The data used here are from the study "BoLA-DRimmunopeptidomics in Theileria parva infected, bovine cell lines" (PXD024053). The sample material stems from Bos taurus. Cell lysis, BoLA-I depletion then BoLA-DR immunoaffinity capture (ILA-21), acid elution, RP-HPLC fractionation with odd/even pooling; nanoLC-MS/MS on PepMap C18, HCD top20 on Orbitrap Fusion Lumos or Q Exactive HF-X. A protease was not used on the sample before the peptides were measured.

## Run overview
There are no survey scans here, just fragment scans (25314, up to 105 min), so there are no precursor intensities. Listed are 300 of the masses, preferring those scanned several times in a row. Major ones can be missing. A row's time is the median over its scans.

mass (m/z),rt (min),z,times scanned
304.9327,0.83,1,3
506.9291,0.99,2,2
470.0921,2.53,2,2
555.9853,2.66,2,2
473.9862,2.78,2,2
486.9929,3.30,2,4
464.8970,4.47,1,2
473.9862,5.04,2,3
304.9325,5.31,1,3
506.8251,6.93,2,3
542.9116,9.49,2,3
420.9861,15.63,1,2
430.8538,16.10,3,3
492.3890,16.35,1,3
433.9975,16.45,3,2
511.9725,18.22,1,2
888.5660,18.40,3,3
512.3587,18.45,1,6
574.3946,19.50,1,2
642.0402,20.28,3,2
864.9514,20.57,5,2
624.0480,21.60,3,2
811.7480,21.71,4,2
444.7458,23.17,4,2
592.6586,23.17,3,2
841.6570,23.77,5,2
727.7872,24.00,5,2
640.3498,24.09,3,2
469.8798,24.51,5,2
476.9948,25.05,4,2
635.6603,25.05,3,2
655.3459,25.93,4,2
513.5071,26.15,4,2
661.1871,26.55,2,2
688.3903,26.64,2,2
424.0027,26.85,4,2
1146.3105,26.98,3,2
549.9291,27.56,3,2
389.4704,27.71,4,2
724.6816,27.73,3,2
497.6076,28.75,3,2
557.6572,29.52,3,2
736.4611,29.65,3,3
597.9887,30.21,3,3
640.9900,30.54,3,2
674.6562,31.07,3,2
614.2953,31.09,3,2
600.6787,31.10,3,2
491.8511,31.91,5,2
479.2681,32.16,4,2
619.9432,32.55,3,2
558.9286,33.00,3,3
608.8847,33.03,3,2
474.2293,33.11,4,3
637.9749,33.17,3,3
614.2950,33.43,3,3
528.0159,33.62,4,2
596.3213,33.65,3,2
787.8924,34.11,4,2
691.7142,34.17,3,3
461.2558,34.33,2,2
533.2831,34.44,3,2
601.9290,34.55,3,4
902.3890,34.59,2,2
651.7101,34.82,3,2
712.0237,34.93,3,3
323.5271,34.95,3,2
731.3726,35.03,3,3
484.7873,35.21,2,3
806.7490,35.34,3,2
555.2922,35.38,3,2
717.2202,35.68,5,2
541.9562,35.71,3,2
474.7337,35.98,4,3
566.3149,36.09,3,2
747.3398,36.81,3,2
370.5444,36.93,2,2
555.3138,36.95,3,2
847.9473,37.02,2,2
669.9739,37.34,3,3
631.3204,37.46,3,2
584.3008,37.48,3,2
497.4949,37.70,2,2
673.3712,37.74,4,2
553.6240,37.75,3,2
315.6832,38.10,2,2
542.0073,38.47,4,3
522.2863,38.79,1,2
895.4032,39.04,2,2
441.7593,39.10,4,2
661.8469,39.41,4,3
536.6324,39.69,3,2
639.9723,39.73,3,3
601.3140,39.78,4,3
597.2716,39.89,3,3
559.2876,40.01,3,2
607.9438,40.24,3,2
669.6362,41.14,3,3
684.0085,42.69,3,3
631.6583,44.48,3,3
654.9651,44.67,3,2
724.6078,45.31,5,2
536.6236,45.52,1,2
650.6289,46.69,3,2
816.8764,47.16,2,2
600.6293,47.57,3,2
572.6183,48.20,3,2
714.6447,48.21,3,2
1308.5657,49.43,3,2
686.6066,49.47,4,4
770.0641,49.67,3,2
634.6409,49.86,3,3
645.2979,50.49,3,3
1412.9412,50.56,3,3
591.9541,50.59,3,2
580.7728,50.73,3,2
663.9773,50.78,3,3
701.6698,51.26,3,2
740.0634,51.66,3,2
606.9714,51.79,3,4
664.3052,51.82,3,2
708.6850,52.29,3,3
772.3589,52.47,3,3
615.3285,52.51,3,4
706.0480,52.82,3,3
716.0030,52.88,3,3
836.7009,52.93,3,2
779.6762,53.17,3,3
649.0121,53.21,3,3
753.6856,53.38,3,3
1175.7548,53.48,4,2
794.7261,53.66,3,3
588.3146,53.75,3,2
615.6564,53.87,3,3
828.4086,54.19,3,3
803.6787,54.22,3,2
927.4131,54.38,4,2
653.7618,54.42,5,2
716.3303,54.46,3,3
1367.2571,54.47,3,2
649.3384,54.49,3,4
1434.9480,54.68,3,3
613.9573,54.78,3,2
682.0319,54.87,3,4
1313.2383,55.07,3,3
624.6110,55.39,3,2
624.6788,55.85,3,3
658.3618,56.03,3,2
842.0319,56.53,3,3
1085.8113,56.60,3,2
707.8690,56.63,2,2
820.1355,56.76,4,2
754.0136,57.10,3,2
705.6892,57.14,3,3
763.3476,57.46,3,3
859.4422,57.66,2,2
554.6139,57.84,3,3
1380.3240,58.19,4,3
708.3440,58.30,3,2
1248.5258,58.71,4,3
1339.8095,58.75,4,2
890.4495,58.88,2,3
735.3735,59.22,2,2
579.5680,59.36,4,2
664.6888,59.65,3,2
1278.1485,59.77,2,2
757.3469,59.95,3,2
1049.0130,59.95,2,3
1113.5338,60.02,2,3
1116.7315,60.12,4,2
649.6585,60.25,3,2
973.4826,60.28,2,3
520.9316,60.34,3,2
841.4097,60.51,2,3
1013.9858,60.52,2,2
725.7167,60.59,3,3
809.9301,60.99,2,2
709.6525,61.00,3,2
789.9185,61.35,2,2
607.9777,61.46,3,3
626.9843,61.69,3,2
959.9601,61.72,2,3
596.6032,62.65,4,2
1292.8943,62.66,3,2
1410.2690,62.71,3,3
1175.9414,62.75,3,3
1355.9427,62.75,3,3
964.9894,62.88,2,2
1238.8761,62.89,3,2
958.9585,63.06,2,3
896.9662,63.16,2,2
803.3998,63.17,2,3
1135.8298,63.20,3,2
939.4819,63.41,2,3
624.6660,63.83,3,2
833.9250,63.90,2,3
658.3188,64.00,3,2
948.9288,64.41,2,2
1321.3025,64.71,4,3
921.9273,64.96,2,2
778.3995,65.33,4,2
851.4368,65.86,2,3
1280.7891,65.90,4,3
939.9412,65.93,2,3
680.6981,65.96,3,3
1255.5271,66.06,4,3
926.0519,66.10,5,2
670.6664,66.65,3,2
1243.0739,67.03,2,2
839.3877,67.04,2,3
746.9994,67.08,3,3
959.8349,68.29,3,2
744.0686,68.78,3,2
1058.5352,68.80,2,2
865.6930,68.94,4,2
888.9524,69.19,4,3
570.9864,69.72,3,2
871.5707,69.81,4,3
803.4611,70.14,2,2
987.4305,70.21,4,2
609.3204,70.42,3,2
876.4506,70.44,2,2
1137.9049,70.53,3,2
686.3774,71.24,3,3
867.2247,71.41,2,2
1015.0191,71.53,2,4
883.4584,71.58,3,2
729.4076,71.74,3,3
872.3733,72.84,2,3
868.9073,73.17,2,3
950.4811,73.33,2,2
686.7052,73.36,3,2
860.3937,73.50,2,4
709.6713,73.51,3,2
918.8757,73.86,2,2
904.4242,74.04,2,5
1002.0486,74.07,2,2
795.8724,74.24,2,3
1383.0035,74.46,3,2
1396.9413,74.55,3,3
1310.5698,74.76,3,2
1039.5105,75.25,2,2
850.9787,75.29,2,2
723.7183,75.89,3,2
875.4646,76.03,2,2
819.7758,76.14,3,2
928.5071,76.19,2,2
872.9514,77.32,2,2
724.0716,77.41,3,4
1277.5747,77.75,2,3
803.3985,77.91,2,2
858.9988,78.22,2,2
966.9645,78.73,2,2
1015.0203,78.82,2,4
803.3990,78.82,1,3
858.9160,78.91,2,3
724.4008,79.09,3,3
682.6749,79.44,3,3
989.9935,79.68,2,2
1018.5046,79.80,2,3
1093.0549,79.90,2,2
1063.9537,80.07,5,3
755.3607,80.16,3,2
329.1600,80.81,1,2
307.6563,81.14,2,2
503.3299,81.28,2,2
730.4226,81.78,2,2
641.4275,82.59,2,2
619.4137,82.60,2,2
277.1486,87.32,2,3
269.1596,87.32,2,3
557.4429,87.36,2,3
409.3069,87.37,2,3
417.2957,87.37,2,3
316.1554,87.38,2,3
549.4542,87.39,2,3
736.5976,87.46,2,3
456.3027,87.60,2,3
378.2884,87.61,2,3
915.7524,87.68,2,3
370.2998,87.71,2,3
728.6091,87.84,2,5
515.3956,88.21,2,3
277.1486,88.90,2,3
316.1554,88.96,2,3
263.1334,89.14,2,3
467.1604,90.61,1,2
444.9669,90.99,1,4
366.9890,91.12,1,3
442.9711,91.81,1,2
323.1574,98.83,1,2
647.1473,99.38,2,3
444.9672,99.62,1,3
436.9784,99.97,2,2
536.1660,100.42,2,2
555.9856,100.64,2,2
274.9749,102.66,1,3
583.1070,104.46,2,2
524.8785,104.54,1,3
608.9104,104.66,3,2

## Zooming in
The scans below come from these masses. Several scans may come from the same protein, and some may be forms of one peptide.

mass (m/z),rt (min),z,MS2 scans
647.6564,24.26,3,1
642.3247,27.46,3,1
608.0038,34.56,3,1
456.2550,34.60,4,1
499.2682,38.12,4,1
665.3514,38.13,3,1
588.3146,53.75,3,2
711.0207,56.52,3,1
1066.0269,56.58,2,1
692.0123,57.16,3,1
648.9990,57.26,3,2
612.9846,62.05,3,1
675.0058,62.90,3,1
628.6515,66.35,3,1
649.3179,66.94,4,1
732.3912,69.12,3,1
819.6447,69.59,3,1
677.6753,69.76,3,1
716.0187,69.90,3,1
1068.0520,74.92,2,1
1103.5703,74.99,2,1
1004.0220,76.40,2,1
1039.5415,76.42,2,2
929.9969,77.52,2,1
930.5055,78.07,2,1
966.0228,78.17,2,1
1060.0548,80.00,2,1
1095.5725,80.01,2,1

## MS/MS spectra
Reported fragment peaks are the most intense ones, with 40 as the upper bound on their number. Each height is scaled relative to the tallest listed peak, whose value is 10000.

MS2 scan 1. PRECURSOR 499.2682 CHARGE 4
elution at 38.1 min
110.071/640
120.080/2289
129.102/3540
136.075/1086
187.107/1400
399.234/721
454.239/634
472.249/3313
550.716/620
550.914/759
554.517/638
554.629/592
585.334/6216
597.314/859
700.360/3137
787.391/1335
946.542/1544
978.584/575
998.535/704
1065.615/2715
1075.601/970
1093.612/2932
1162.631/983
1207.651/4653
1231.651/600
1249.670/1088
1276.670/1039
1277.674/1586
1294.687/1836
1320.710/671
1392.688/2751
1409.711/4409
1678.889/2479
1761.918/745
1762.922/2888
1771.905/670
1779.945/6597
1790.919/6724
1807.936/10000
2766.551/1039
Peak assignments:
- 187.107: y2 +PA
- 472.249: y4 +RE
- 585.334: y5 +L
- 700.360: y6 +D
- 787.391: y7 +S
- 946.542: b8
- 1093.612: b9 +F
- 1207.651: b10 +N
- 1294.687: b11 +S
- 1409.711: b12 +D
- 1678.889: b14 +LR
- 1807.936: b15 +E
- 454.239: y4-H2O
- 1075.601: b9-H2O
- 1276.670: b11-H2O
- 1392.688: b12-NH3
- 1790.919: b15-NH3
- 1065.615: a9
- 1779.945: a15
- 399.234: int. LRE
- 120.080: imm. F
- 1277.674: b11-H2O isotope
Peptide: DGTKRKFLFNSDLREPA (very strong)
Source protein: Very low-density lipoprotein receptor (VLDLR, A0A3Q1M7D4)

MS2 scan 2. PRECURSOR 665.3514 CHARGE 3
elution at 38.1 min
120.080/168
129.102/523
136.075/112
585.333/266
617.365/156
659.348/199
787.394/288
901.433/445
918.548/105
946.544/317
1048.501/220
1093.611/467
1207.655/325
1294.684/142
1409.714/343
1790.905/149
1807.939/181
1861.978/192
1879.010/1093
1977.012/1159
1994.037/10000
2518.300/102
Same neutral mass as scan 1, in a different charge state and at about the same time. Recurring here: that scan's b8, b9, b10, b11, b12, b15, y5 and y7.
Peak assignments:
- 585.333: y5
- 787.394: y7 +SD
- 901.433: y8 +N
- 1048.501: y9 +F
- 1879.010: y16
- 946.544: b8
- 1093.611: b9 +F
- 1207.655: b10 +N
- 1294.684: b11 +S
- 1409.714: b12 +D
- 1807.939: b15 +LRE
- 1861.978: y16-NH3
- 1790.905: b15-NH3
- 918.548: a8
- 659.348: p-H2O 3+
- 1994.037: p
- 120.080: imm. F
Peptide: DGTKRKFLFNSDLREPA (strong)
Source protein: Very low-density lipoprotein receptor (VLDLR, A0A3Q1M7D4)

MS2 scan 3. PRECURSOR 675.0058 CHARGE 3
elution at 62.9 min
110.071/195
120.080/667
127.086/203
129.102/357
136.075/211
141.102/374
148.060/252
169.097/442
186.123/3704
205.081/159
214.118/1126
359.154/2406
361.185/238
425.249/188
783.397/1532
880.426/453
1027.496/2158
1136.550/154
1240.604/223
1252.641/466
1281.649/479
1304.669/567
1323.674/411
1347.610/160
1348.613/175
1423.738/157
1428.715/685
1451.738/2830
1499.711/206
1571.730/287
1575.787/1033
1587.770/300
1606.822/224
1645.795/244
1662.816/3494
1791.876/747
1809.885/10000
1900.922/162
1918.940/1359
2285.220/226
Peak assignments:
- 148.060: y1 +E
- 205.081: y2 +G
- 359.154: y4 +PG
- 783.397: y8
- 1281.649: y12
- 1428.715: y13 +F
- 1575.787: y14 +F
- 1662.816: y15 +S
- 1809.885: y16 +F
- 214.118: b2 +NV
- 361.185: b3 +F
- 1240.604: b10
- 1645.795: y15-NH3
- 1791.876: y16-H2O
- 186.123: a2
- 425.249: int. PKAQ
- 120.080: imm. F
Peptide: NVFSFFLNRDPKAQPGGE (very strong)
Source protein: Cathepsin D (CTSD, P80209)

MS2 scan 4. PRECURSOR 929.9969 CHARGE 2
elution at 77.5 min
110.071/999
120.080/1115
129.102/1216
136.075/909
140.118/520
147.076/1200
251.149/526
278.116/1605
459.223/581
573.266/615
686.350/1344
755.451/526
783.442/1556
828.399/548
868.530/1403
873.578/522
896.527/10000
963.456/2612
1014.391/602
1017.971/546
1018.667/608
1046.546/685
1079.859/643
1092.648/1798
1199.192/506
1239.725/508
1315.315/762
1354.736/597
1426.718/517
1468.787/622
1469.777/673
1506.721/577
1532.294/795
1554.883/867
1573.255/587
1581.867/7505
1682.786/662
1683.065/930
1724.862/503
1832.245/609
Peak assignments:
- 147.076: y1 +Q
- 278.116: y2 +M
- 963.456: y8
- 783.442: b7
- 896.527: b8 +L
- 1092.648: b10 +PV
- 1239.725: b11 +F
- 1354.736: b12 +D
- 1468.787: b13 +N
- 1581.867: b14 +L
- 755.451: a7
- 868.530: a8
- 459.223: int. PVFD
- 573.266: int. PVFDN
- 686.350: int. PVFDNL
- 120.080: imm. F
Peptide: RISVNNVLPVFDNLMQ (very strong)
Source protein: Cathepsin D (CTSD, P80209)

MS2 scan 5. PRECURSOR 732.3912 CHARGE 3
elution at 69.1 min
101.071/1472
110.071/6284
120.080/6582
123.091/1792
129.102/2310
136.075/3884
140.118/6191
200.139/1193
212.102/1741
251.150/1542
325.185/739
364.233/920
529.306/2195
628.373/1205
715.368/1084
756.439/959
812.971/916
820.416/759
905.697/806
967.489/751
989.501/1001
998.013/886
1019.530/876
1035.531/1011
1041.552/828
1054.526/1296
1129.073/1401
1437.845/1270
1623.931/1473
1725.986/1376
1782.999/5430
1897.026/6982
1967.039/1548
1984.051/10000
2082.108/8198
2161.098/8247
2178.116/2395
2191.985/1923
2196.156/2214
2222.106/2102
Peak assignments:
- 529.306: y5
- 628.373: y6 +V
- 756.439: y7 +Q
- 1437.845: y13
- 1623.931: y14 +W
- 1897.026: y17 +DGT
- 1984.051: y18 +S
- 212.102: b2 +NP
- 1967.039: y18-NH3
- 325.185: int. QVP
- 101.071: imm. Q
Peptide: NPSDGTWLRLADLQVPRSGL (strong)
Source protein: Kelch-like ECH-associated protein 1 (KEAP1, A7MBG4)

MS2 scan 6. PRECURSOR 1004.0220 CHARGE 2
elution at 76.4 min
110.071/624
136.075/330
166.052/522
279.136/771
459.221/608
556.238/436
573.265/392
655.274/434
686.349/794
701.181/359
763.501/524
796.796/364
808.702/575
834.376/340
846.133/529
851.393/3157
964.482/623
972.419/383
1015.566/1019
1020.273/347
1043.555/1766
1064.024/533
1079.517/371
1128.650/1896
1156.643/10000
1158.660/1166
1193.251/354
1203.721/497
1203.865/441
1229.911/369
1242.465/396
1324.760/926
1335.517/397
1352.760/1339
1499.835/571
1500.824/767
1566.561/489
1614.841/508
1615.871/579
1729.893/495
Peak assignments:
- 166.052: y1 +M[Oxidation]
- 279.136: y2 +L
- 655.274: y5 +FDN
- 851.393: y7 +PV
- 964.482: y8 +L
- 1043.555: b9
- 1156.643: b10 +L
- 1352.760: b12 +PV
- 1499.835: b13 +F
- 1614.841: b14 +D
- 834.376: y7-NH3
- 1729.893: y15-NH3
- 1015.566: a9
- 1128.650: a10
- 1324.760: a12
- 459.221: int. PVFD
- 573.265: int. PVFDN
- 686.349: int. PVFDNL
- 136.075: imm. Y
Peptide: YPRISVNNVLPVFDNLM[Oxidation] (strong)
Source protein: Cathepsin D (CTSD, P80209)

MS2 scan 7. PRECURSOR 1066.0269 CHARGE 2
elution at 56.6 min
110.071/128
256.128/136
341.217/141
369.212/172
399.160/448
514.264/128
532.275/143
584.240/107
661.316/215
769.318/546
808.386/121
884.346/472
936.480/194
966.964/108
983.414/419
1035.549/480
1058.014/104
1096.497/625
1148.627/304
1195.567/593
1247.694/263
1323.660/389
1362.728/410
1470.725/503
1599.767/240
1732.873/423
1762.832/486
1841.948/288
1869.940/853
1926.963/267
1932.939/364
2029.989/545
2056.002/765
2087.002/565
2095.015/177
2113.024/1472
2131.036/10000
Peak assignments:
- 399.160: y4
- 584.240: y6 +NA
- 769.318: y8 +GQ
- 884.346: y9 +D
- 983.414: y10 +V
- 1096.497: y11 +I
- 1195.567: y12 +V
- 1323.660: y13 +K
- 1470.725: y14 +F
- 1599.767: y15 +E
- 1762.832: y16 +Y
- 1932.939: y18 +GL
- 966.964: y18 2+
- 2029.989: y19 +P
- 256.128: b3 +TPG
- 369.212: b4 +L
- 532.275: b5 +Y
- 661.316: b6 +E
- 808.386: b7 +F
- 936.480: b8 +K
- 1035.549: b9 +V
- 1148.627: b10 +I
- 1247.694: b11 +V
- 1362.728: b12 +D
- 1732.873: b16
- 1869.940: b17 +H
- 1926.963: b18 +G
- 2056.002: b19 +E
- 514.264: b5-H2O
- 341.217: a4
- 1841.948: a17
- 2131.036: p
- 110.071: imm. H
Peptide: TPGLYEFKVIVDGQNAHGEG (very strong)
Source protein: KIAA0319 like (KIAA0319L, A0AAA9SJ57)

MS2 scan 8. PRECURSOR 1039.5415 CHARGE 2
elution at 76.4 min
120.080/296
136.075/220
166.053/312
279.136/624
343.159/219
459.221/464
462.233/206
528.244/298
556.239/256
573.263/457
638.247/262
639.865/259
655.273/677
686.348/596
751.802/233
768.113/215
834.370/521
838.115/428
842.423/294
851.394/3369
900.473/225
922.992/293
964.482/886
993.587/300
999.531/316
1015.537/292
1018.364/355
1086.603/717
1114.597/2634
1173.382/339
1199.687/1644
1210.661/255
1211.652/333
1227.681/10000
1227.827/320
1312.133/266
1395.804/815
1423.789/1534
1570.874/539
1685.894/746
Compared with scan 6, this peptide measures about 71.04 Da heavier. The peaks in common include scan 6's y1, y2, y5, y7 and y8. Moved by the same mass: that scan's b9 to 1114.597 (b10 here), b10 to 1227.681 (b11 here), b12 to 1423.789 (b13 here), b13 to 1570.874 (b14 here), b14 to 1685.894 (b15 here).
Peak assignments:
- 166.053: y1 +M[Oxidation]
- 279.136: y2 +L
- 655.273: y5 +FDN
- 851.394: y7 +PV
- 964.482: y8 +L
- 1015.537: b9
- 1114.597: b10 +V
- 1227.681: b11 +L
- 1423.789: b13 +PV
- 1570.874: b14 +F
- 1685.894: b15 +D
- 900.473: b16 2+ +N
- 638.247: y5-NH3
- 834.370: y7-NH3
- 1210.661: b11-NH3
- 1086.603: a10
- 1199.687: a11
- 1395.804: a13
- 343.159: int. DNL
- 459.221: int. PVFD
- 573.263: int. PVFDN
- 686.348: int. PVFDNL
- 120.080: imm. F
- 136.075: imm. Y
Peptide: AYPRISVNNVLPVFDNLM[Oxidation] (strong)
Source protein: Cathepsin D (CTSD, P80209)

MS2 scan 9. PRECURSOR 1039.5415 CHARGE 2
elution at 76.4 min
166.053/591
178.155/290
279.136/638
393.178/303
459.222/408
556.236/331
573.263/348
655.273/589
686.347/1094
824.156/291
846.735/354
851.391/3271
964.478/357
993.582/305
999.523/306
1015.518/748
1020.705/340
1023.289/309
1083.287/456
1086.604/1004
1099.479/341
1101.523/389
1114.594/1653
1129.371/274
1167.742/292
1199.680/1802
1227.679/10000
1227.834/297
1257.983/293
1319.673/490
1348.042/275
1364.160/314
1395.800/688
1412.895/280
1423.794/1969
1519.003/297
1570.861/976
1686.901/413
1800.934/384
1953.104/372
Same precursor as scan 8 and at about the same time. Recurring here: that scan's b11, b13, b14, y1, y2, y5, y7 and y8.
Peak assignments:
- 166.053: y1 +M[Oxidation]
- 279.136: y2 +L
- 393.178: y3 +N
- 655.273: y5 +FD
- 851.391: y7 +PV
- 964.478: y8 +L
- 1015.518: b9
- 1114.594: b10 +V
- 1227.679: b11 +L
- 1423.794: b13 +PV
- 1570.861: b14 +F
- 1086.604: a10
- 1199.680: a11
- 1395.800: a13
- 459.222: int. PVFD
- 573.263: int. PVFDN
- 686.347: int. PVFDNL
Peptide: AYPRISVNNVLPVFDNLM[Oxidation] (strong)
Source protein: Cathepsin D (CTSD, P80209)

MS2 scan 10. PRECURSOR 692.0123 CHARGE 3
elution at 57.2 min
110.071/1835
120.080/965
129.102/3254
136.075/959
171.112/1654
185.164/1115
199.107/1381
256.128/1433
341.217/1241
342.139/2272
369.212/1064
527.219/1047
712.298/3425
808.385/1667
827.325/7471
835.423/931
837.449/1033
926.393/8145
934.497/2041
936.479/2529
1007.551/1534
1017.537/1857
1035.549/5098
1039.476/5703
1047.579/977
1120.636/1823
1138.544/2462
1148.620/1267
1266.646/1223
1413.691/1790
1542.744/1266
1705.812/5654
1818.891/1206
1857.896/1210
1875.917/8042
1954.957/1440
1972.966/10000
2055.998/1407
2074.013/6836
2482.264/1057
Against scan 7, the neutral mass is about 57.02 Da lighter. The peaks in common include scan 7's b3, b4, b7, b8, b9 and b10. Moved by the same mass: scan 7's y4 to 342.139 (y3 here), y6 to 527.219 (y5 here), y8 to 712.298 (y7 here), y9 to 827.325 (y8 here), y10 to 926.393 (y9 here).
Peak assignments:
- 342.139: y3 +HGE
- 527.219: y5 +NA
- 712.298: y7 +GQ
- 827.325: y8 +D
- 926.393: y9 +V
- 1039.476: y10 +I
- 1138.544: y11 +V
- 1266.646: y12 +K
- 1542.744: y14 +EF
- 1705.812: y15 +Y
- 1818.891: y16 +L
- 1875.917: y17 +G
- 1972.966: y18 +P
- 199.107: b2 +TP
- 256.128: b3 +G
- 369.212: b4 +L
- 808.385: b7 +YEF
- 936.479: b8 +K
- 1035.549: b9 +V
- 1148.620: b10 +I
- 1857.896: y17-H2O
- 1954.957: y18-H2O
- 1017.537: b9-H2O
- 171.112: a2
- 341.217: a4
- 1007.551: a9
- 1120.636: a10
- 2074.013: p
- 110.071: imm. H
- 120.080: imm. F
- 136.075: imm. Y
Peptide: TPGLYEFKVIVDGQNAHGE (very strong)
Source protein: KIAA0319 like (KIAA0319L, A0AAA9SJ57)

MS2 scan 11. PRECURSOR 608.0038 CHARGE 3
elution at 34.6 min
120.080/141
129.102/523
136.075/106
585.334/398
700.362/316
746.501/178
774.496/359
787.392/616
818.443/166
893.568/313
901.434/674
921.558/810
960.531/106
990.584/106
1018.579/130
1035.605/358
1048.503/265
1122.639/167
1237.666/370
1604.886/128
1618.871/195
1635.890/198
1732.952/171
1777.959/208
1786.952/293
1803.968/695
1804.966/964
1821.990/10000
Against scan 2, the neutral mass is about 172.04 Da lighter. Shared peaks include scan 2's y5, y7, y8 and y9. Shifted by that mass: scan 2's b8 to 774.496 (b6 here), b9 to 921.558 (b7 here), b10 to 1035.605 (b8 here), b11 to 1122.639 (b9 here), b12 to 1237.666 (b10 here).
Peak assignments:
- 585.334: y5
- 700.362: y6 +D
- 787.392: y7 +S
- 901.434: y8 +N
- 1048.503: y9 +F
- 774.496: b6
- 921.558: b7 +F
- 1035.605: b8 +N
- 1122.639: b9 +S
- 1237.666: b10 +D
- 1635.890: b13 +LRE
- 818.443: b13 2+
- 1732.952: b14 +P
- 1018.579: b8-NH3
- 1618.871: b13-NH3
- 746.501: a6
- 893.568: a7
- 1821.990: p
- 120.080: imm. F
Peptide: TKRKFLFNSDLREPA (very strong)
Source protein: Very low-density lipoprotein receptor (VLDLR, A0A3Q1M7D4)

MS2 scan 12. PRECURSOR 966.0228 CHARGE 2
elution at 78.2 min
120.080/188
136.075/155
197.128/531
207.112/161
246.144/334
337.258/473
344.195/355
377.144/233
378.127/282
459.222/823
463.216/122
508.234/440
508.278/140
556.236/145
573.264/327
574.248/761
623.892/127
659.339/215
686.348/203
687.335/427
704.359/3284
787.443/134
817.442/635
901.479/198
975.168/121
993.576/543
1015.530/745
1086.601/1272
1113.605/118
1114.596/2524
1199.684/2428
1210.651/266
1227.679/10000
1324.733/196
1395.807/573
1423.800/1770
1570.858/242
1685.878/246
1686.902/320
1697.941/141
Compared with scan 8, the neutral mass is about 147.04 Da lighter. The peaks in common include that scan's b9, b10, b11, b13 and b14. Moved by the same mass: that scan's y5 to 508.234 (y4 here), y7 to 704.359 (y6 here), y8 to 817.442 (y7 here).
Peak assignments:
- 246.144: y2 +NL
- 508.234: y4 +FD
- 704.359: y6 +PV
- 817.442: y7 +L
- 787.443: b7
- 901.479: b8 +N
- 1015.530: b9 +N
- 1114.596: b10 +V
- 1227.679: b11 +L
- 1324.733: b12 +P
- 1423.800: b13 +V
- 1570.858: b14 +F
- 686.348: y6-H2O
- 687.335: y6-NH3
- 1210.651: b11-NH3
- 207.112: a2
- 1086.601: a10
- 1199.684: a11
- 1395.807: a13
- 197.128: int. PV
- 344.195: int. PVF
- 377.144: int. FDN
- 459.222: int. PVFD
- 573.264: int. PVFDN
- 120.080: imm. F
- 136.075: imm. Y
Peptide: AYPRISVNNVLPVFDNL (very strong)
Source protein: Cathepsin D (CTSD, P80209)

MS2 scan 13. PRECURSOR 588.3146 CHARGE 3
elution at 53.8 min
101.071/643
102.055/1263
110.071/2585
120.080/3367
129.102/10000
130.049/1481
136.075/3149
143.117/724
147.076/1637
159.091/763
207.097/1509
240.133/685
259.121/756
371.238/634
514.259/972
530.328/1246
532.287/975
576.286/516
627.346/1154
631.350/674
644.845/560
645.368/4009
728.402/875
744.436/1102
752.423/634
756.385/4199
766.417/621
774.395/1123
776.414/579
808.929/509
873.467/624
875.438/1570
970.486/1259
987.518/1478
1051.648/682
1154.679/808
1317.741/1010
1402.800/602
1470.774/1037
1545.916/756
Peak assignments:
- 147.076: y1 +Q
- 631.350: y5
- 744.436: y6 +L
- 873.467: y7 +E
- 987.518: y8 +N
- 532.287: b5
- 645.368: b6 +I
- 776.414: b7 +M
- 644.845: b11 2+
- 808.929: b14 2+ +LSQ
- 130.049: y1-NH3
- 970.486: y8-NH3
- 240.133: b2-NH3
- 120.080: b2-H2O 2+
- 1470.774: b13-H2O
- 101.071: imm. Q
- 102.055: imm. E
Peptide: KQAFGIMNELRLSQQ (very strong)
Source protein: Kelch-like ECH-associated protein 1 (KEAP1, A7MBG4)

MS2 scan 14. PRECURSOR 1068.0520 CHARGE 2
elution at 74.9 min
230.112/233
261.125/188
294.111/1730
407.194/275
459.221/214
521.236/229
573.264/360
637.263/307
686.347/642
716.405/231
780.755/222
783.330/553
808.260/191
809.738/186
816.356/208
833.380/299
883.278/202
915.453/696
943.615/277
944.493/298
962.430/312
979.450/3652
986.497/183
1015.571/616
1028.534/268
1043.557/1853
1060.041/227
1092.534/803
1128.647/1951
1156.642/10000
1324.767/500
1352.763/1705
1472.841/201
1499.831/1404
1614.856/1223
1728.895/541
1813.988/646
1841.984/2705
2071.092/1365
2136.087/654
Against scan 6, this peptide measures about 128.06 Da heavier. Recurring here: scan 6's b9, b10, b12, b13 and b14. Moved by the same mass: that scan's y1 to 294.111 (y2 here), y2 to 407.194 (y3 here), y5 to 783.330 (y6 here), y7 to 979.450 (y8 here), y8 to 1092.534 (y9 here).
Peak assignments:
- 294.111: y2 +M[Oxidation]Q
- 407.194: y3 +L
- 521.236: y4 +N
- 783.330: y6 +FD
- 979.450: y8 +PV
- 1092.534: y9 +L
- 261.125: b2 +YP
- 716.405: b6
- 944.493: b8 +NN
- 1043.557: b9 +V
- 1156.642: b10 +L
- 1352.763: b12 +PV
- 1499.831: b13 +F
- 1614.856: b14 +D
- 1728.895: b15 +N
- 1841.984: b16 +L
- 230.112: y2-CH4SO
- 915.453: y8-CH4SO
- 962.430: y8-NH3
- 1028.534: y9-CH4SO
- 986.497: b17-NH3 2+
- 1128.647: a10
- 1324.767: a12
- 1813.988: a16
- 459.221: int. PVFD
- 573.264: int. PVFDN
- 686.347: int. PVFDNL
Peptide: YPRISVNNVLPVFDNLM[Oxidation]Q (very strong)
Source protein: Cathepsin D (CTSD, P80209)

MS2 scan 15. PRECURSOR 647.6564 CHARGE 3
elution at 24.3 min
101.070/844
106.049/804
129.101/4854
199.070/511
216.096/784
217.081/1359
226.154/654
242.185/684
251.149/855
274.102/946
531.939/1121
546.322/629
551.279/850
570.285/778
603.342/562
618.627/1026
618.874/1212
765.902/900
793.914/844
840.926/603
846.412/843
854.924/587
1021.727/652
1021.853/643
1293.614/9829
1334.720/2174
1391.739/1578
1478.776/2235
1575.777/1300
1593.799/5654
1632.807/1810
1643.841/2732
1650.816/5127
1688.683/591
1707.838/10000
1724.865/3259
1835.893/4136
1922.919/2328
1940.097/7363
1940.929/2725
Peak assignments:
- 106.049: y1 +S
- 242.185: b2 +LK
- 546.322: b9 2+
- 603.342: b10 2+ +N
- 1334.720: b11 +E
- 1391.739: b12 +G
- 1478.776: b13 +S
- 1593.799: b14 +D
- 1650.816: b15 +G
- 1707.838: b16 +G
- 1835.893: b17 +Q
- 216.096: y2-H2O
- 217.081: y2-NH3
- 274.102: y3-NH3
- 1575.777: b14-H2O
- 1632.807: b15-H2O
- 1643.841: b16-CH4SO
- 1940.929: p
- 101.070: imm. Q
Peptide: LKKGYRM[Oxidation]VVNEGSDGGQS (very strong)
Source protein: Adenosine 5'-monophosphoramidase HINT1 (HINT1, P62958)

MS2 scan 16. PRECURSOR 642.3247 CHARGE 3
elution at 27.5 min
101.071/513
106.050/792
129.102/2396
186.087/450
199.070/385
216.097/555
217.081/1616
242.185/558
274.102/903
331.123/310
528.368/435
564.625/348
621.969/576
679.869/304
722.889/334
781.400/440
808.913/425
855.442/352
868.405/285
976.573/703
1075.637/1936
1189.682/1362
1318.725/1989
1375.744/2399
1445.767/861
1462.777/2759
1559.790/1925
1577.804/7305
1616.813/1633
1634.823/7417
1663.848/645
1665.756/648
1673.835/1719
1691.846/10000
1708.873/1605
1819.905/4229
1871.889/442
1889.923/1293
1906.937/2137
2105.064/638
Against scan 15, this peptide measures about 16.00 Da lighter. Recurring here: scan 15's b2 and y1. Moved by the same mass: scan 15's b11 to 1318.725, b12 to 1375.744, b13 to 1462.777, b14 to 1577.804, b15 to 1634.823.
Peak assignments:
- 106.050: y1 +S
- 242.185: b2 +LK
- 976.573: b8
- 1075.637: b9 +V
- 1189.682: b10 +N
- 1318.725: b11 +E
- 1375.744: b12 +G
- 1462.777: b13 +S
- 1577.804: b14 +D
- 1634.823: b15 +G
- 1691.846: b16 +G
- 1819.905: b17 +Q
- 216.097: y2-H2O
- 217.081: y2-NH3
- 274.102: y3-NH3
- 331.123: y4-NH3
- 1665.756: y16-H2O
- 679.869: b12-NH3 2+
- 722.889: b13-H2O 2+
- 1559.790: b14-H2O
- 1616.813: b15-H2O
- 808.913: b15-H2O 2+
- 1673.835: b16-H2O
- 1663.848: a16
- 186.087: int. GQ
- 101.071: imm. Q
Peptide: LKKGYRMVVNEGSDGGQS (very strong)
Source protein: Adenosine 5'-monophosphoramidase HINT1 (HINT1, P62958)

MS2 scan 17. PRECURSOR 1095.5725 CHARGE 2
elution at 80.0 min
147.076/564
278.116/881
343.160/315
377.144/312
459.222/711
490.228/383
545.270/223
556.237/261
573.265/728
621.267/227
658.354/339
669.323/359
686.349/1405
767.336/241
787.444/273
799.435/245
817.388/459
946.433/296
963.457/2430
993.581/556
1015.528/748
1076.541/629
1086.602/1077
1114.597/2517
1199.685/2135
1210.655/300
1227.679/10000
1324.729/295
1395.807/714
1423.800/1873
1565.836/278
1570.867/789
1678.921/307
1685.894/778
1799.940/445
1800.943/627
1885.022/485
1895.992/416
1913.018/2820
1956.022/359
Compared with scan 12, this peptide measures about 259.10 Da heavier. Recurring here: scan 12's b7, b9, b10, b11, b12, b13 and b14. Moved by the same mass: scan 12's y4 to 767.336 (y6 here), y6 to 963.457 (y8 here), y7 to 1076.541 (y9 here).
Peak assignments:
- 147.076: y1 +Q
- 278.116: y2 +M
- 767.336: y6
- 963.457: y8 +PV
- 1076.541: y9 +L
- 1956.022: y17
- 787.444: b7
- 1015.528: b9 +NN
- 1114.597: b10 +V
- 1227.679: b11 +L
- 1324.729: b12 +P
- 1423.800: b13 +V
- 1570.867: b14 +F
- 1685.894: b15 +D
- 1799.940: b16 +N
- 1913.018: b17 +L
- 946.433: y8-NH3
- 1210.655: b11-NH3
- 1895.992: b17-NH3
- 1086.602: a10
- 1199.685: a11
- 1395.807: a13
- 1885.022: a17
- 343.160: int. DNL
- 377.144: int. FDN
- 459.222: int. PVFD
- 490.228: int. FDNL
- 573.265: int. PVFDN
- 686.349: int. PVFDNL
- 1800.943: b16 isotope
Peptide: AYPRISVNNVLPVFDNLMQ (very strong)
Source protein: Cathepsin D (CTSD, P80209)

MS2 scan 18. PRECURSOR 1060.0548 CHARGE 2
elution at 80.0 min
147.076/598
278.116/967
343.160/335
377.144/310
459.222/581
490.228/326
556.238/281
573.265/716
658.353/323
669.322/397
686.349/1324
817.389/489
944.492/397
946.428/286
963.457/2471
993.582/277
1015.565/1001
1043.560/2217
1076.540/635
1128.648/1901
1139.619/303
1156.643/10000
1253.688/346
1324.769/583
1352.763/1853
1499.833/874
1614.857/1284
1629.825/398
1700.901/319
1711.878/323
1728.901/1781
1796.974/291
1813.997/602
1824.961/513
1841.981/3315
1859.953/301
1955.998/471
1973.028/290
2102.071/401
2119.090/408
Against scan 14, this peptide measures about 15.99 Da lighter. Shared peaks include that scan's b8, b9, b10, b12, b13, b14, b15 and b16. Shifted by that mass: that scan's y2 to 278.116, y8 to 963.457, y9 to 1076.540.
Peak assignments:
- 147.076: y1 +Q
- 278.116: y2 +M
- 963.457: y8
- 1076.540: y9 +L
- 944.492: b8
- 1043.560: b9 +V
- 1156.643: b10 +L
- 1253.688: b11 +P
- 1352.763: b12 +V
- 1499.833: b13 +F
- 1614.857: b14 +D
- 1728.901: b15 +N
- 1841.981: b16 +L
- 1973.028: b17 +M
- 946.428: y8-NH3
- 1139.619: b10-NH3
- 1711.878: b15-NH3
- 1824.961: b16-NH3
- 1955.998: b17-NH3
- 1015.565: a9
- 1128.648: a10
- 1324.769: a12
- 1700.901: a15
- 1813.997: a16
- 2119.090: p
- 343.160: int. DNL
- 377.144: int. FDN
- 459.222: int. PVFD
- 490.228: int. FDNL
- 573.265: int. PVFDN
- 686.349: int. PVFDNL
Peptide: YPRISVNNVLPVFDNLMQ (very strong)
Source protein: Cathepsin D (CTSD, P80209)

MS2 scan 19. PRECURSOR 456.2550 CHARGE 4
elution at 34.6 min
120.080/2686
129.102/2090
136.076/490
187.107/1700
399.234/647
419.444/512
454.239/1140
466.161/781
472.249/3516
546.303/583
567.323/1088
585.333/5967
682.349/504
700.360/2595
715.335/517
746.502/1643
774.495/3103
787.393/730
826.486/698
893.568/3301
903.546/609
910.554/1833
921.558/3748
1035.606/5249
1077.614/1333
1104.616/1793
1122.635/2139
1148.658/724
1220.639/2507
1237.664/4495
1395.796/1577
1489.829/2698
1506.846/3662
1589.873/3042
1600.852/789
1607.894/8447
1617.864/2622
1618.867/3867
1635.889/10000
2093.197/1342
The same neutral mass as scan 11, in a different charge state and at about the same time. Recurring here: scan 11's b7, b8, b9, b10, b13, y5, y6 and y7.
Peak assignments:
- 187.107: y2 +PA
- 472.249: y4 +RE
- 585.333: y5 +L
- 700.360: y6 +D
- 787.393: y7 +S
- 774.495: b6
- 921.558: b7 +F
- 1035.606: b8 +N
- 1122.635: b9 +S
- 1237.664: b10 +D
- 1506.846: b12 +LR
- 1635.889: b13 +E
- 454.239: y4-H2O
- 567.323: y5-H2O
- 682.349: y6-H2O
- 903.546: b7-H2O
- 1220.639: b10-NH3
- 1489.829: b12-NH3
- 1618.867: b13-NH3
- 746.502: a6
- 893.568: a7
- 1607.894: a13
- 399.234: int. LRE
- 120.080: imm. F
Peptide: TKRKFLFNSDLREPA (very strong)
Source protein: Very low-density lipoprotein receptor (VLDLR, A0A3Q1M7D4)

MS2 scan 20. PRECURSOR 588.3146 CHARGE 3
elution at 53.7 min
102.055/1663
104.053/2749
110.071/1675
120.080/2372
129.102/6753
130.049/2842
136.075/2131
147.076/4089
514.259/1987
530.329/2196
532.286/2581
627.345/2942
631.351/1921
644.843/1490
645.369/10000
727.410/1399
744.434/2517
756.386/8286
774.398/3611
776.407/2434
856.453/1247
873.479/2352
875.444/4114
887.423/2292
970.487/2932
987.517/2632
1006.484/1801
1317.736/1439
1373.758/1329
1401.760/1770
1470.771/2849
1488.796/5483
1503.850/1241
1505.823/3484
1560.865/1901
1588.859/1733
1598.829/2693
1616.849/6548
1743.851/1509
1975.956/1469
The same precursor as scan 13 and at about the same time. The peaks in common include scan 13's b6, b7, b11 2+, y1, y5, y6, y7 and y8.
Peak assignments:
- 147.076: y1 +Q
- 631.351: y5
- 744.434: y6 +L
- 873.479: y7 +E
- 987.517: y8 +N
- 532.286: b5
- 645.369: b6 +I
- 776.407: b7 +M
- 644.843: b11 2+
- 1401.760: b12 +L
- 1488.796: b13 +S
- 1616.849: b14 +Q
- 130.049: y1-NH3
- 727.410: y6-NH3
- 856.453: y7-NH3
- 970.487: y8-NH3
- 120.080: b2-H2O 2+
- 1470.771: b13-H2O
- 1598.829: b14-H2O
- 1373.758: a12
- 1588.859: a14
- 102.055: imm. E
- 104.053: imm. M
Peptide: KQAFGIMNELRLSQQ (very strong)
Source protein: Kelch-like ECH-associated protein 1 (KEAP1, A7MBG4)

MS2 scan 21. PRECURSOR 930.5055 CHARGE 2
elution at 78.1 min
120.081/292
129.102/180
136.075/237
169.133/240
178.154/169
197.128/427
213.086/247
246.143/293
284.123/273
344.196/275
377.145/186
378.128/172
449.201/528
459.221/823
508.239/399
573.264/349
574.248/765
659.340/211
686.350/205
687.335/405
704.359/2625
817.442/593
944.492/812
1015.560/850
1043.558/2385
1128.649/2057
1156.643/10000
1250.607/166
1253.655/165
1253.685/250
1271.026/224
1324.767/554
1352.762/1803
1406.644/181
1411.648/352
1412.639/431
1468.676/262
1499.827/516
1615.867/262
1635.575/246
Compared with scan 12, the neutral mass is about 71.03 Da lighter. Recurring here: scan 12's y2, y4, y6 and y7. Shifted by that mass: that scan's b9 to 944.492 (b8 here), b10 to 1043.558 (b9 here), b11 to 1156.643 (b10 here), b12 to 1253.685 (b11 here), b13 to 1352.762 (b12 here).
Peak assignments:
- 246.143: y2 +NL
- 508.239: y4 +FD
- 704.359: y6 +PV
- 817.442: y7 +L
- 944.492: b8
- 1043.558: b9 +V
- 1156.643: b10 +L
- 1253.685: b11 +P
- 1352.762: b12 +V
- 1499.827: b13 +F
- 686.350: y6-H2O
- 687.335: y6-NH3
- 1015.560: a9
- 1128.649: a10
- 1324.767: a12
- 169.133: int. PV-CO
- 197.128: int. PV
- 344.196: int. PVF
- 377.145: int. FDN
- 459.221: int. PVFD
- 573.264: int. PVFDN
- 120.081: imm. F
- 136.075: imm. Y
Peptide: YPRISVNNVLPVFDNL (strong)
Source protein: Cathepsin D (CTSD, P80209)

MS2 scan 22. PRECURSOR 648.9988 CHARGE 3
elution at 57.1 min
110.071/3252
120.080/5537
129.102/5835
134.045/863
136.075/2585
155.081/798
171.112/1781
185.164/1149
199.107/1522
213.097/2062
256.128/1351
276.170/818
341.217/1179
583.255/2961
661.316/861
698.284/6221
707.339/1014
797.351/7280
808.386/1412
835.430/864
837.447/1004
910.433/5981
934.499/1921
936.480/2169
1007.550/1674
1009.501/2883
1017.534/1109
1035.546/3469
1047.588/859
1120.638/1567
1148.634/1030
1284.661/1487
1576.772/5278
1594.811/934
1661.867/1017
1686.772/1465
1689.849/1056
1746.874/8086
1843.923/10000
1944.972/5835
Relative to scan 10, this peptide measures about 129.04 Da lighter. The peaks in common include scan 10's b2, b3, b7, b8, b9 and b10. Moved by the same mass: scan 10's y3 to 213.097 (y2 here), y7 to 583.255 (y6 here), y8 to 698.284 (y7 here), y9 to 797.351 (y8 here), y10 to 910.433 (y9 here).
Peak assignments:
- 213.097: y2 +HG
- 583.255: y6
- 698.284: y7 +D
- 797.351: y8 +V
- 910.433: y9 +I
- 1009.501: y10 +V
- 1284.661: y12 +FK
- 1576.772: y14 +YE
- 1689.849: y15 +L
- 1746.874: y16 +G
- 1843.923: y17 +P
- 199.107: b2 +TP
- 256.128: b3 +G
- 661.316: b6 +LYE
- 808.386: b7 +F
- 936.480: b8 +K
- 1035.546: b9 +V
- 1148.634: b10 +I
- 1017.534: b9-H2O
- 171.112: a2
- 1007.550: a9
- 1120.638: a10
- 1944.972: p
- 155.081: int. PG
- 276.170: int. FK
- 707.339: int. PGLYEF
- 110.071: imm. H
- 120.080: imm. F
- 136.075: imm. Y
Peptide: TPGLYEFKVIVDGQNAHG (very strong)
Source protein: KIAA0319 like (KIAA0319L, A0AAA9SJ57)

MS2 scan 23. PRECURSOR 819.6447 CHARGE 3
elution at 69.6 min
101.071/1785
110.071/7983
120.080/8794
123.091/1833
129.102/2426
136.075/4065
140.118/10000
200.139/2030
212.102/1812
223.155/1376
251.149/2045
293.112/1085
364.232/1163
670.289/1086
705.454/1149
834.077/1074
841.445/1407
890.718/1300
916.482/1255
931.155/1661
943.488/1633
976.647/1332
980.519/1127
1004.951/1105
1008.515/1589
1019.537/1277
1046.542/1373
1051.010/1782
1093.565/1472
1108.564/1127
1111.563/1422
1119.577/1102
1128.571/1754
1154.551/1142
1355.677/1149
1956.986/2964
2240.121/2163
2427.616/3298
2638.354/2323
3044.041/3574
Peak assignments: no ion series assigned
Peptide: unidentified

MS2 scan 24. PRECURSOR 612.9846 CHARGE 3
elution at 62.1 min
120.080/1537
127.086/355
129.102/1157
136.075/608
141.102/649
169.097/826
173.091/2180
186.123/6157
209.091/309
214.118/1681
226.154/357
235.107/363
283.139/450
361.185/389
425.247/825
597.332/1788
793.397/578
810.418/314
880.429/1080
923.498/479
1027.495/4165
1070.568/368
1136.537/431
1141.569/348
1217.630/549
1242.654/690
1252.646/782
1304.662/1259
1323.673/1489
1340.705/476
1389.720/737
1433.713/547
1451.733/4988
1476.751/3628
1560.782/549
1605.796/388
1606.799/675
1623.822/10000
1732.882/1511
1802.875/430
Relative to scan 3, the neutral mass is about 186.06 Da lighter. Shared peaks include scan 3's b2 and b3. Shifted by that mass: scan 3's y4 to 173.091 (y2 here), y8 to 597.332 (y6 here), y13 to 1242.654 (y11 here), y14 to 1389.720 (y12 here), y15 to 1476.751 (y13 here).
Peak assignments:
- 173.091: y2 +PG
- 597.332: y6
- 1242.654: y11
- 1389.720: y12 +F
- 1476.751: y13 +S
- 1623.822: y14 +F
- 214.118: b2 +NV
- 361.185: b3 +F
- 283.139: y3-H2O
- 1606.799: y14-NH3
- 186.123: a2
- 226.154: int. PK
- 235.107: int. FS
- 425.247: int. PKAQ
- 120.080: imm. F
Peptide: NVFSFFLNRDPKAQPG (strong)
Source protein: Cathepsin D (CTSD, P80209)

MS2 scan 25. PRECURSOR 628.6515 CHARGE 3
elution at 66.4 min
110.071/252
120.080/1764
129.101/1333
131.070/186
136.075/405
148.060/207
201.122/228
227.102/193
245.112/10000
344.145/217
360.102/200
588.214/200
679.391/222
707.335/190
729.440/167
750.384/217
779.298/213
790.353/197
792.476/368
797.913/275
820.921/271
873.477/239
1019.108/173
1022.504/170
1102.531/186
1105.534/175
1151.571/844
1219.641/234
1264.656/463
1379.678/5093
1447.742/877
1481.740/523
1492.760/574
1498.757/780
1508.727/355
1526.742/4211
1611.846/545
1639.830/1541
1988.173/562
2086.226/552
Peak assignments:
- 148.060: y1 +E
- 245.112: y2 +P
- 679.391: b5
- 792.476: b6 +I
- 1151.571: b9 +EDD
- 1264.656: b10 +L
- 1379.678: b11 +D
- 1526.742: b12 +F
- 1639.830: b13 +L
- 227.102: y2-H2O
- 1508.727: b12-H2O
- 1498.757: a12
- 1611.846: a13
- 344.145: int. DDL
- 360.102: int. EDD
- 120.080: imm. F
Peptide: FKKFQIEDDLDFLPE (very strong)
Source protein: KIAA0319 like (KIAA0319L, A0AAA9SJ57)

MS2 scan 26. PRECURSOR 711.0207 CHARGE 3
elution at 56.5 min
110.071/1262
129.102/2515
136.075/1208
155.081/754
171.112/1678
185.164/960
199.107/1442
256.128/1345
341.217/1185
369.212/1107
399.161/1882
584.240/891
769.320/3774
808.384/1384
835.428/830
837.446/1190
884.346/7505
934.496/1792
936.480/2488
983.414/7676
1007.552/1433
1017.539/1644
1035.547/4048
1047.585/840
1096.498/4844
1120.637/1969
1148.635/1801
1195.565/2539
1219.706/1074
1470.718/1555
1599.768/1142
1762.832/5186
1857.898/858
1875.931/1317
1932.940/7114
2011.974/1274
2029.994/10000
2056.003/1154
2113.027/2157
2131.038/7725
Same neutral mass as scan 7, at another charge and at about the same time. Recurring here: scan 7's y10, y11, y12, y14, y15, y16, y18 and y19.
Peak assignments:
- 399.161: y4
- 584.240: y6 +NA
- 769.320: y8 +GQ
- 884.346: y9 +D
- 983.414: y10 +V
- 1096.498: y11 +I
- 1195.565: y12 +V
- 1470.718: y14 +FK
- 1599.768: y15 +E
- 1762.832: y16 +Y
- 1875.931: y17 +L
- 1932.940: y18 +G
- 2029.994: y19 +P
- 199.107: b2 +TP
- 256.128: b3 +G
- 369.212: b4 +L
- 808.384: b7 +YEF
- 936.480: b8 +K
- 1035.547: b9 +V
- 1148.635: b10 +I
- 2056.003: b19
- 1857.898: y17-H2O
- 2011.974: y19-H2O
- 1017.539: b9-H2O
- 171.112: a2
- 341.217: a4
- 1007.552: a9
- 1120.637: a10
- 2131.038: p
- 155.081: int. PG
- 110.071: imm. H
- 136.075: imm. Y
Peptide: TPGLYEFKVIVDGQNAHGEG (very strong)
Source protein: KIAA0319 like (KIAA0319L, A0AAA9SJ57)

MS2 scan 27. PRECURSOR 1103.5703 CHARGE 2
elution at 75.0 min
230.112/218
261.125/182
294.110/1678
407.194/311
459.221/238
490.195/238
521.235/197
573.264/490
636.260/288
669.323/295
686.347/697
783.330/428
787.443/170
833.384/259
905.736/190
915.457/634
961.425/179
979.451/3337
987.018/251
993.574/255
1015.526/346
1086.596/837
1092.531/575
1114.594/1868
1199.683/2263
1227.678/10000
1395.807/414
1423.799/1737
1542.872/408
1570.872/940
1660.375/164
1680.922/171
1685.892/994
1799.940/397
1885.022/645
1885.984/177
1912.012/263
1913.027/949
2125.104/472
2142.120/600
Against scan 17, the neutral mass is about 16.00 Da heavier. Recurring here: that scan's b9, b10, b11, b13, b14, b15, b16 and b17. Moved by the same mass: scan 17's y2 to 294.110, y6 to 783.330, y8 to 979.451, y9 to 1092.531.
Peak assignments:
- 294.110: y2 +M[Oxidation]Q
- 407.194: y3 +L
- 521.235: y4 +N
- 636.260: y5 +D
- 783.330: y6 +F
- 979.451: y8 +PV
- 1092.531: y9 +L
- 787.443: b7
- 1015.526: b9 +NN
- 1114.594: b10 +V
- 1227.678: b11 +L
- 1423.799: b13 +PV
- 1570.872: b14 +F
- 1685.892: b15 +D
- 1799.940: b16 +N
- 1913.027: b17 +L
- 230.112: y2-CH4SO
- 915.457: y8-CH4SO
- 1086.596: a10
- 1199.683: a11
- 1395.807: a13
- 1542.872: a14
- 1885.022: a17
- 261.125: int. LM[Oxidation]
- 459.221: int. PVFD
- 490.195: int. DNLM[Oxidation]
- 573.264: int. PVFDN
- 686.347: int. PVFDNL
Peptide: AYPRISVNNVLPVFDNLM[Oxidation]Q (very strong)
Source protein: Cathepsin D (CTSD, P80209)

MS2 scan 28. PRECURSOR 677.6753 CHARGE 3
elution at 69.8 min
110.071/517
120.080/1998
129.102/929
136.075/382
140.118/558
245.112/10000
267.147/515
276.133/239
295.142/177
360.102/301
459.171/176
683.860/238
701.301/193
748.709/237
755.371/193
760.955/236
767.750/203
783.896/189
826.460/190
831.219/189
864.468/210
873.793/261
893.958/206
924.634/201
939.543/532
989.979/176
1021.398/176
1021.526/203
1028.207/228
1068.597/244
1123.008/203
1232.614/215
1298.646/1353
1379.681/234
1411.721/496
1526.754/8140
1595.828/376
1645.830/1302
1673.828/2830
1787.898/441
Compared with scan 25, the neutral mass is about 147.07 Da heavier. Recurring here: that scan's y2. Shifted by that mass: scan 25's b5 to 826.460 (b6 here), b6 to 939.543 (b7 here), b9 to 1298.646 (b10 here), b10 to 1411.721 (b11 here), b11 to 1526.754 (b12 here).
Peak assignments:
- 245.112: y2 +PE
- 295.142: b2 +FF
- 826.460: b6
- 939.543: b7 +I
- 1068.597: b8 +E
- 1298.646: b10 +DD
- 1411.721: b11 +L
- 1526.754: b12 +D
- 1673.828: b13 +F
- 893.958: b14 2+ +L
- 755.371: b12-NH3 2+
- 267.147: a2
- 1645.830: a13
- 276.133: int. FQ
- 360.102: int. EDD
- 459.171: int. DDLD
- 120.080: imm. F
Peptide: FFKKFQIEDDLDFLPE (very strong)
Source protein: KIAA0319 like (KIAA0319L, A0AAA9SJ57)

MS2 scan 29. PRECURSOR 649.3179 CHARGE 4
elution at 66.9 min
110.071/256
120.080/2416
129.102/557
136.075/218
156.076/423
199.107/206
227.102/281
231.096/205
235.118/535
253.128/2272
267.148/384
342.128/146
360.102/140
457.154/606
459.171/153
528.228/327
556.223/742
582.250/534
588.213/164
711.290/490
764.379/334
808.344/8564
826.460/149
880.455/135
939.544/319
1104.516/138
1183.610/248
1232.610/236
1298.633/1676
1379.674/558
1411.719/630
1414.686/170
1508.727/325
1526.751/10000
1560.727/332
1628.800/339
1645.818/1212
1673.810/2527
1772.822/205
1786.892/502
Compared with scan 28, this peptide measures about 563.24 Da heavier. Recurring here: scan 28's b6, b7, b10, b11, b12 and b13. Moved by the same mass: scan 28's y2 to 808.344 (y7 here).
Peak assignments:
- 156.076: y1 +H
- 253.128: y2 +P
- 582.250: y5 +DDV
- 711.290: y6 +E
- 808.344: y7 +P
- 826.460: b6
- 939.544: b7 +I
- 1183.610: b9 +ED
- 1298.633: b10 +D
- 1411.719: b11 +L
- 1526.751: b12 +D
- 1673.810: b13 +F
- 1786.892: b14 +L
- 235.118: y2-H2O
- 1508.727: b12-H2O
- 267.148: a2
- 1645.818: a13
- 199.107: int. PE-CO
- 227.102: int. PE
- 342.128: int. PED
- 360.102: int. EDD
- 457.154: int. PEDD
- 459.171: int. DDLD
- 556.223: int. PEDDV
- 110.071: imm. H
- 120.080: imm. F
Peptide: FFKKFQIEDDLDFLPEDDVPH (very strong)
Source protein: KIAA0319 like (KIAA0319L, A0AAA9SJ57)

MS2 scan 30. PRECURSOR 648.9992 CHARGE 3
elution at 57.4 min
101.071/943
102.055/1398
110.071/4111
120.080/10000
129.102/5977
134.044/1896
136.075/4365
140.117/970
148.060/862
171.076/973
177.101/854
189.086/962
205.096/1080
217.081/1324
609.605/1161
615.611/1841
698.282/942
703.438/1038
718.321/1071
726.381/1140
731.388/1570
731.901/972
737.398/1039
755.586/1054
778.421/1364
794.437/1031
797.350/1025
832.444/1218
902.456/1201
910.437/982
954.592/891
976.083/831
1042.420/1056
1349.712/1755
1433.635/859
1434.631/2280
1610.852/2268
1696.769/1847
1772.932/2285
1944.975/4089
Same precursor as scan 22 and at about the same time. Shared peaks include that scan's y7, y8 and y9.
Peak assignments:
- 698.282: y7
- 797.350: y8 +V
- 910.437: y9 +I
- 1944.975: p
- 101.071: imm. Q
- 102.055: imm. E
- 110.071: imm. H
- 120.080: imm. F
- 136.075: imm. Y
Peptide: TPGLYEFKVIVDGQNAHG (weak)
Source protein: KIAA0319 like (KIAA0319L, A0AAA9SJ57), if the peptide is right

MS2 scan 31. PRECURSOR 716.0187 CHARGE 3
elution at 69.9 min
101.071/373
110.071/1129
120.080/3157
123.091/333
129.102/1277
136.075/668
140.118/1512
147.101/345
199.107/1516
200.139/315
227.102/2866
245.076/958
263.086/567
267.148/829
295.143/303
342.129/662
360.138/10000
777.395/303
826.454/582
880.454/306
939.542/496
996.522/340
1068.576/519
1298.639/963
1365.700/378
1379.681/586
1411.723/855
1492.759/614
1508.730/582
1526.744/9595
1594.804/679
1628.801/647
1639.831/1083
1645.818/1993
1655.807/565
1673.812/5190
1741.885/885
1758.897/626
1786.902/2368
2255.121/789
Against scan 28, this peptide measures about 115.03 Da heavier. The peaks in common include that scan's b2, b6, b7, b8, b10, b11, b12 and b13. Shifted by that mass: scan 28's y2 to 360.138 (y3 here).
Peak assignments:
- 263.086: y2 +ED
- 360.138: y3 +P
- 295.143: b2 +FF
- 826.454: b6
- 939.542: b7 +I
- 1068.576: b8 +E
- 1298.639: b10 +DD
- 1411.723: b11 +L
- 1526.744: b12 +D
- 1673.812: b13 +F
- 1786.902: b14 +L
- 245.076: y2-H2O
- 342.129: y3-H2O
- 1508.730: b12-H2O
- 1655.807: b13-H2O
- 267.148: a2
- 1645.818: a13
- 1758.897: a14
- 199.107: int. PE-CO
- 227.102: int. PE
- 101.071: imm. Q
- 120.080: imm. F
Peptide: FFKKFQIEDDLDFLPED (very strong)
Source protein: KIAA0319 like (KIAA0319L, A0AAA9SJ57)

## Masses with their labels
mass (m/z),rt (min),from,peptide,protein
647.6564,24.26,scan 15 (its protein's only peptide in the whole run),LKKGYRM[Oxidation]VVNEGSDGGQS,HINT1 (rests on one peptide)
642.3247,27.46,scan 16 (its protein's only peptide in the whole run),LKKGYRMVVNEGSDGGQS,HINT1 (rests on one peptide)
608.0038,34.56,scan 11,TKRKFLFNSDLREPA,VLDLR
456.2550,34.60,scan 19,TKRKFLFNSDLREPA,VLDLR
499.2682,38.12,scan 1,DGTKRKFLFNSDLREPA,VLDLR
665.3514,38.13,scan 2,DGTKRKFLFNSDLREPA,VLDLR
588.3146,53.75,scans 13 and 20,KQAFGIMNELRLSQQ,KEAP1
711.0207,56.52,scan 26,TPGLYEFKVIVDGQNAHGEG,KIAA0319 like (A0AAA9SJ57)
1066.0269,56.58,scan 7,TPGLYEFKVIVDGQNAHGEG,KIAA0319 like (A0AAA9SJ57)
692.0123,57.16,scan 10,TPGLYEFKVIVDGQNAHGE,KIAA0319 like (A0AAA9SJ57)
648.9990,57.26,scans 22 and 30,TPGLYEFKVIVDGQNAHG,KIAA0319 like (A0AAA9SJ57)
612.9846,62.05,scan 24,NVFSFFLNRDPKAQPG,CTSD
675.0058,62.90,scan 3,NVFSFFLNRDPKAQPGGE,CTSD
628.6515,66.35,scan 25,FKKFQIEDDLDFLPE,KIAA0319 like (A0AAA9SJ57)
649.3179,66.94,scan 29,FFKKFQIEDDLDFLPEDDVPH,KIAA0319 like (A0AAA9SJ57)
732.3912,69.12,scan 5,NPSDGTWLRLADLQVPRSGL,KEAP1
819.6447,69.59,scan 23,not assigned,-
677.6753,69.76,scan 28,FFKKFQIEDDLDFLPE,KIAA0319 like (A0AAA9SJ57)
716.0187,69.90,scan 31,FFKKFQIEDDLDFLPED,KIAA0319 like (A0AAA9SJ57)
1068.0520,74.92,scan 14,YPRISVNNVLPVFDNLM[Oxidation]Q,CTSD
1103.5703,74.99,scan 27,AYPRISVNNVLPVFDNLM[Oxidation]Q,CTSD
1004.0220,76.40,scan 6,YPRISVNNVLPVFDNLM[Oxidation],CTSD
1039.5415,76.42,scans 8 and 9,AYPRISVNNVLPVFDNLM[Oxidation],CTSD
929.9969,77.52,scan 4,RISVNNVLPVFDNLMQ,CTSD
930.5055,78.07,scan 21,YPRISVNNVLPVFDNL,CTSD
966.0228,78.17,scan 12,AYPRISVNNVLPVFDNL,CTSD
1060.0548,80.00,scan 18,YPRISVNNVLPVFDNLMQ,CTSD
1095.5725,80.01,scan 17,AYPRISVNNVLPVFDNLMQ,CTSD

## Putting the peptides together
- Scans 1, 2, 11 and 19: 2 peptides of Very low-density lipoprotein receptor (VLDLR, A0A3Q1M7D4). These scans cover residues 543-559 of its 873 residues.
- Scans 3, 4, 6, 8, 9, 12, 14, 17, 18, 21, 24 and 27: 9 peptides of Cathepsin D (CTSD, P80209). These scans cover residues 180-198 and 205-222 of its 390 residues.
- Scans 5, 13 and 20: 2 peptides of Kelch-like ECH-associated protein 1 (KEAP1, A7MBG4). These scans cover residues 61-75 and 346-365 of its 624 residues.
- Scans 7, 10, 22, 25, 26, 28, 29 and 31: 7 peptides of KIAA0319 like (KIAA0319L, A0AAA9SJ57). These scans cover residues 141-161 and 379-398 of its 1055 residues. Scan 30 may belong here too.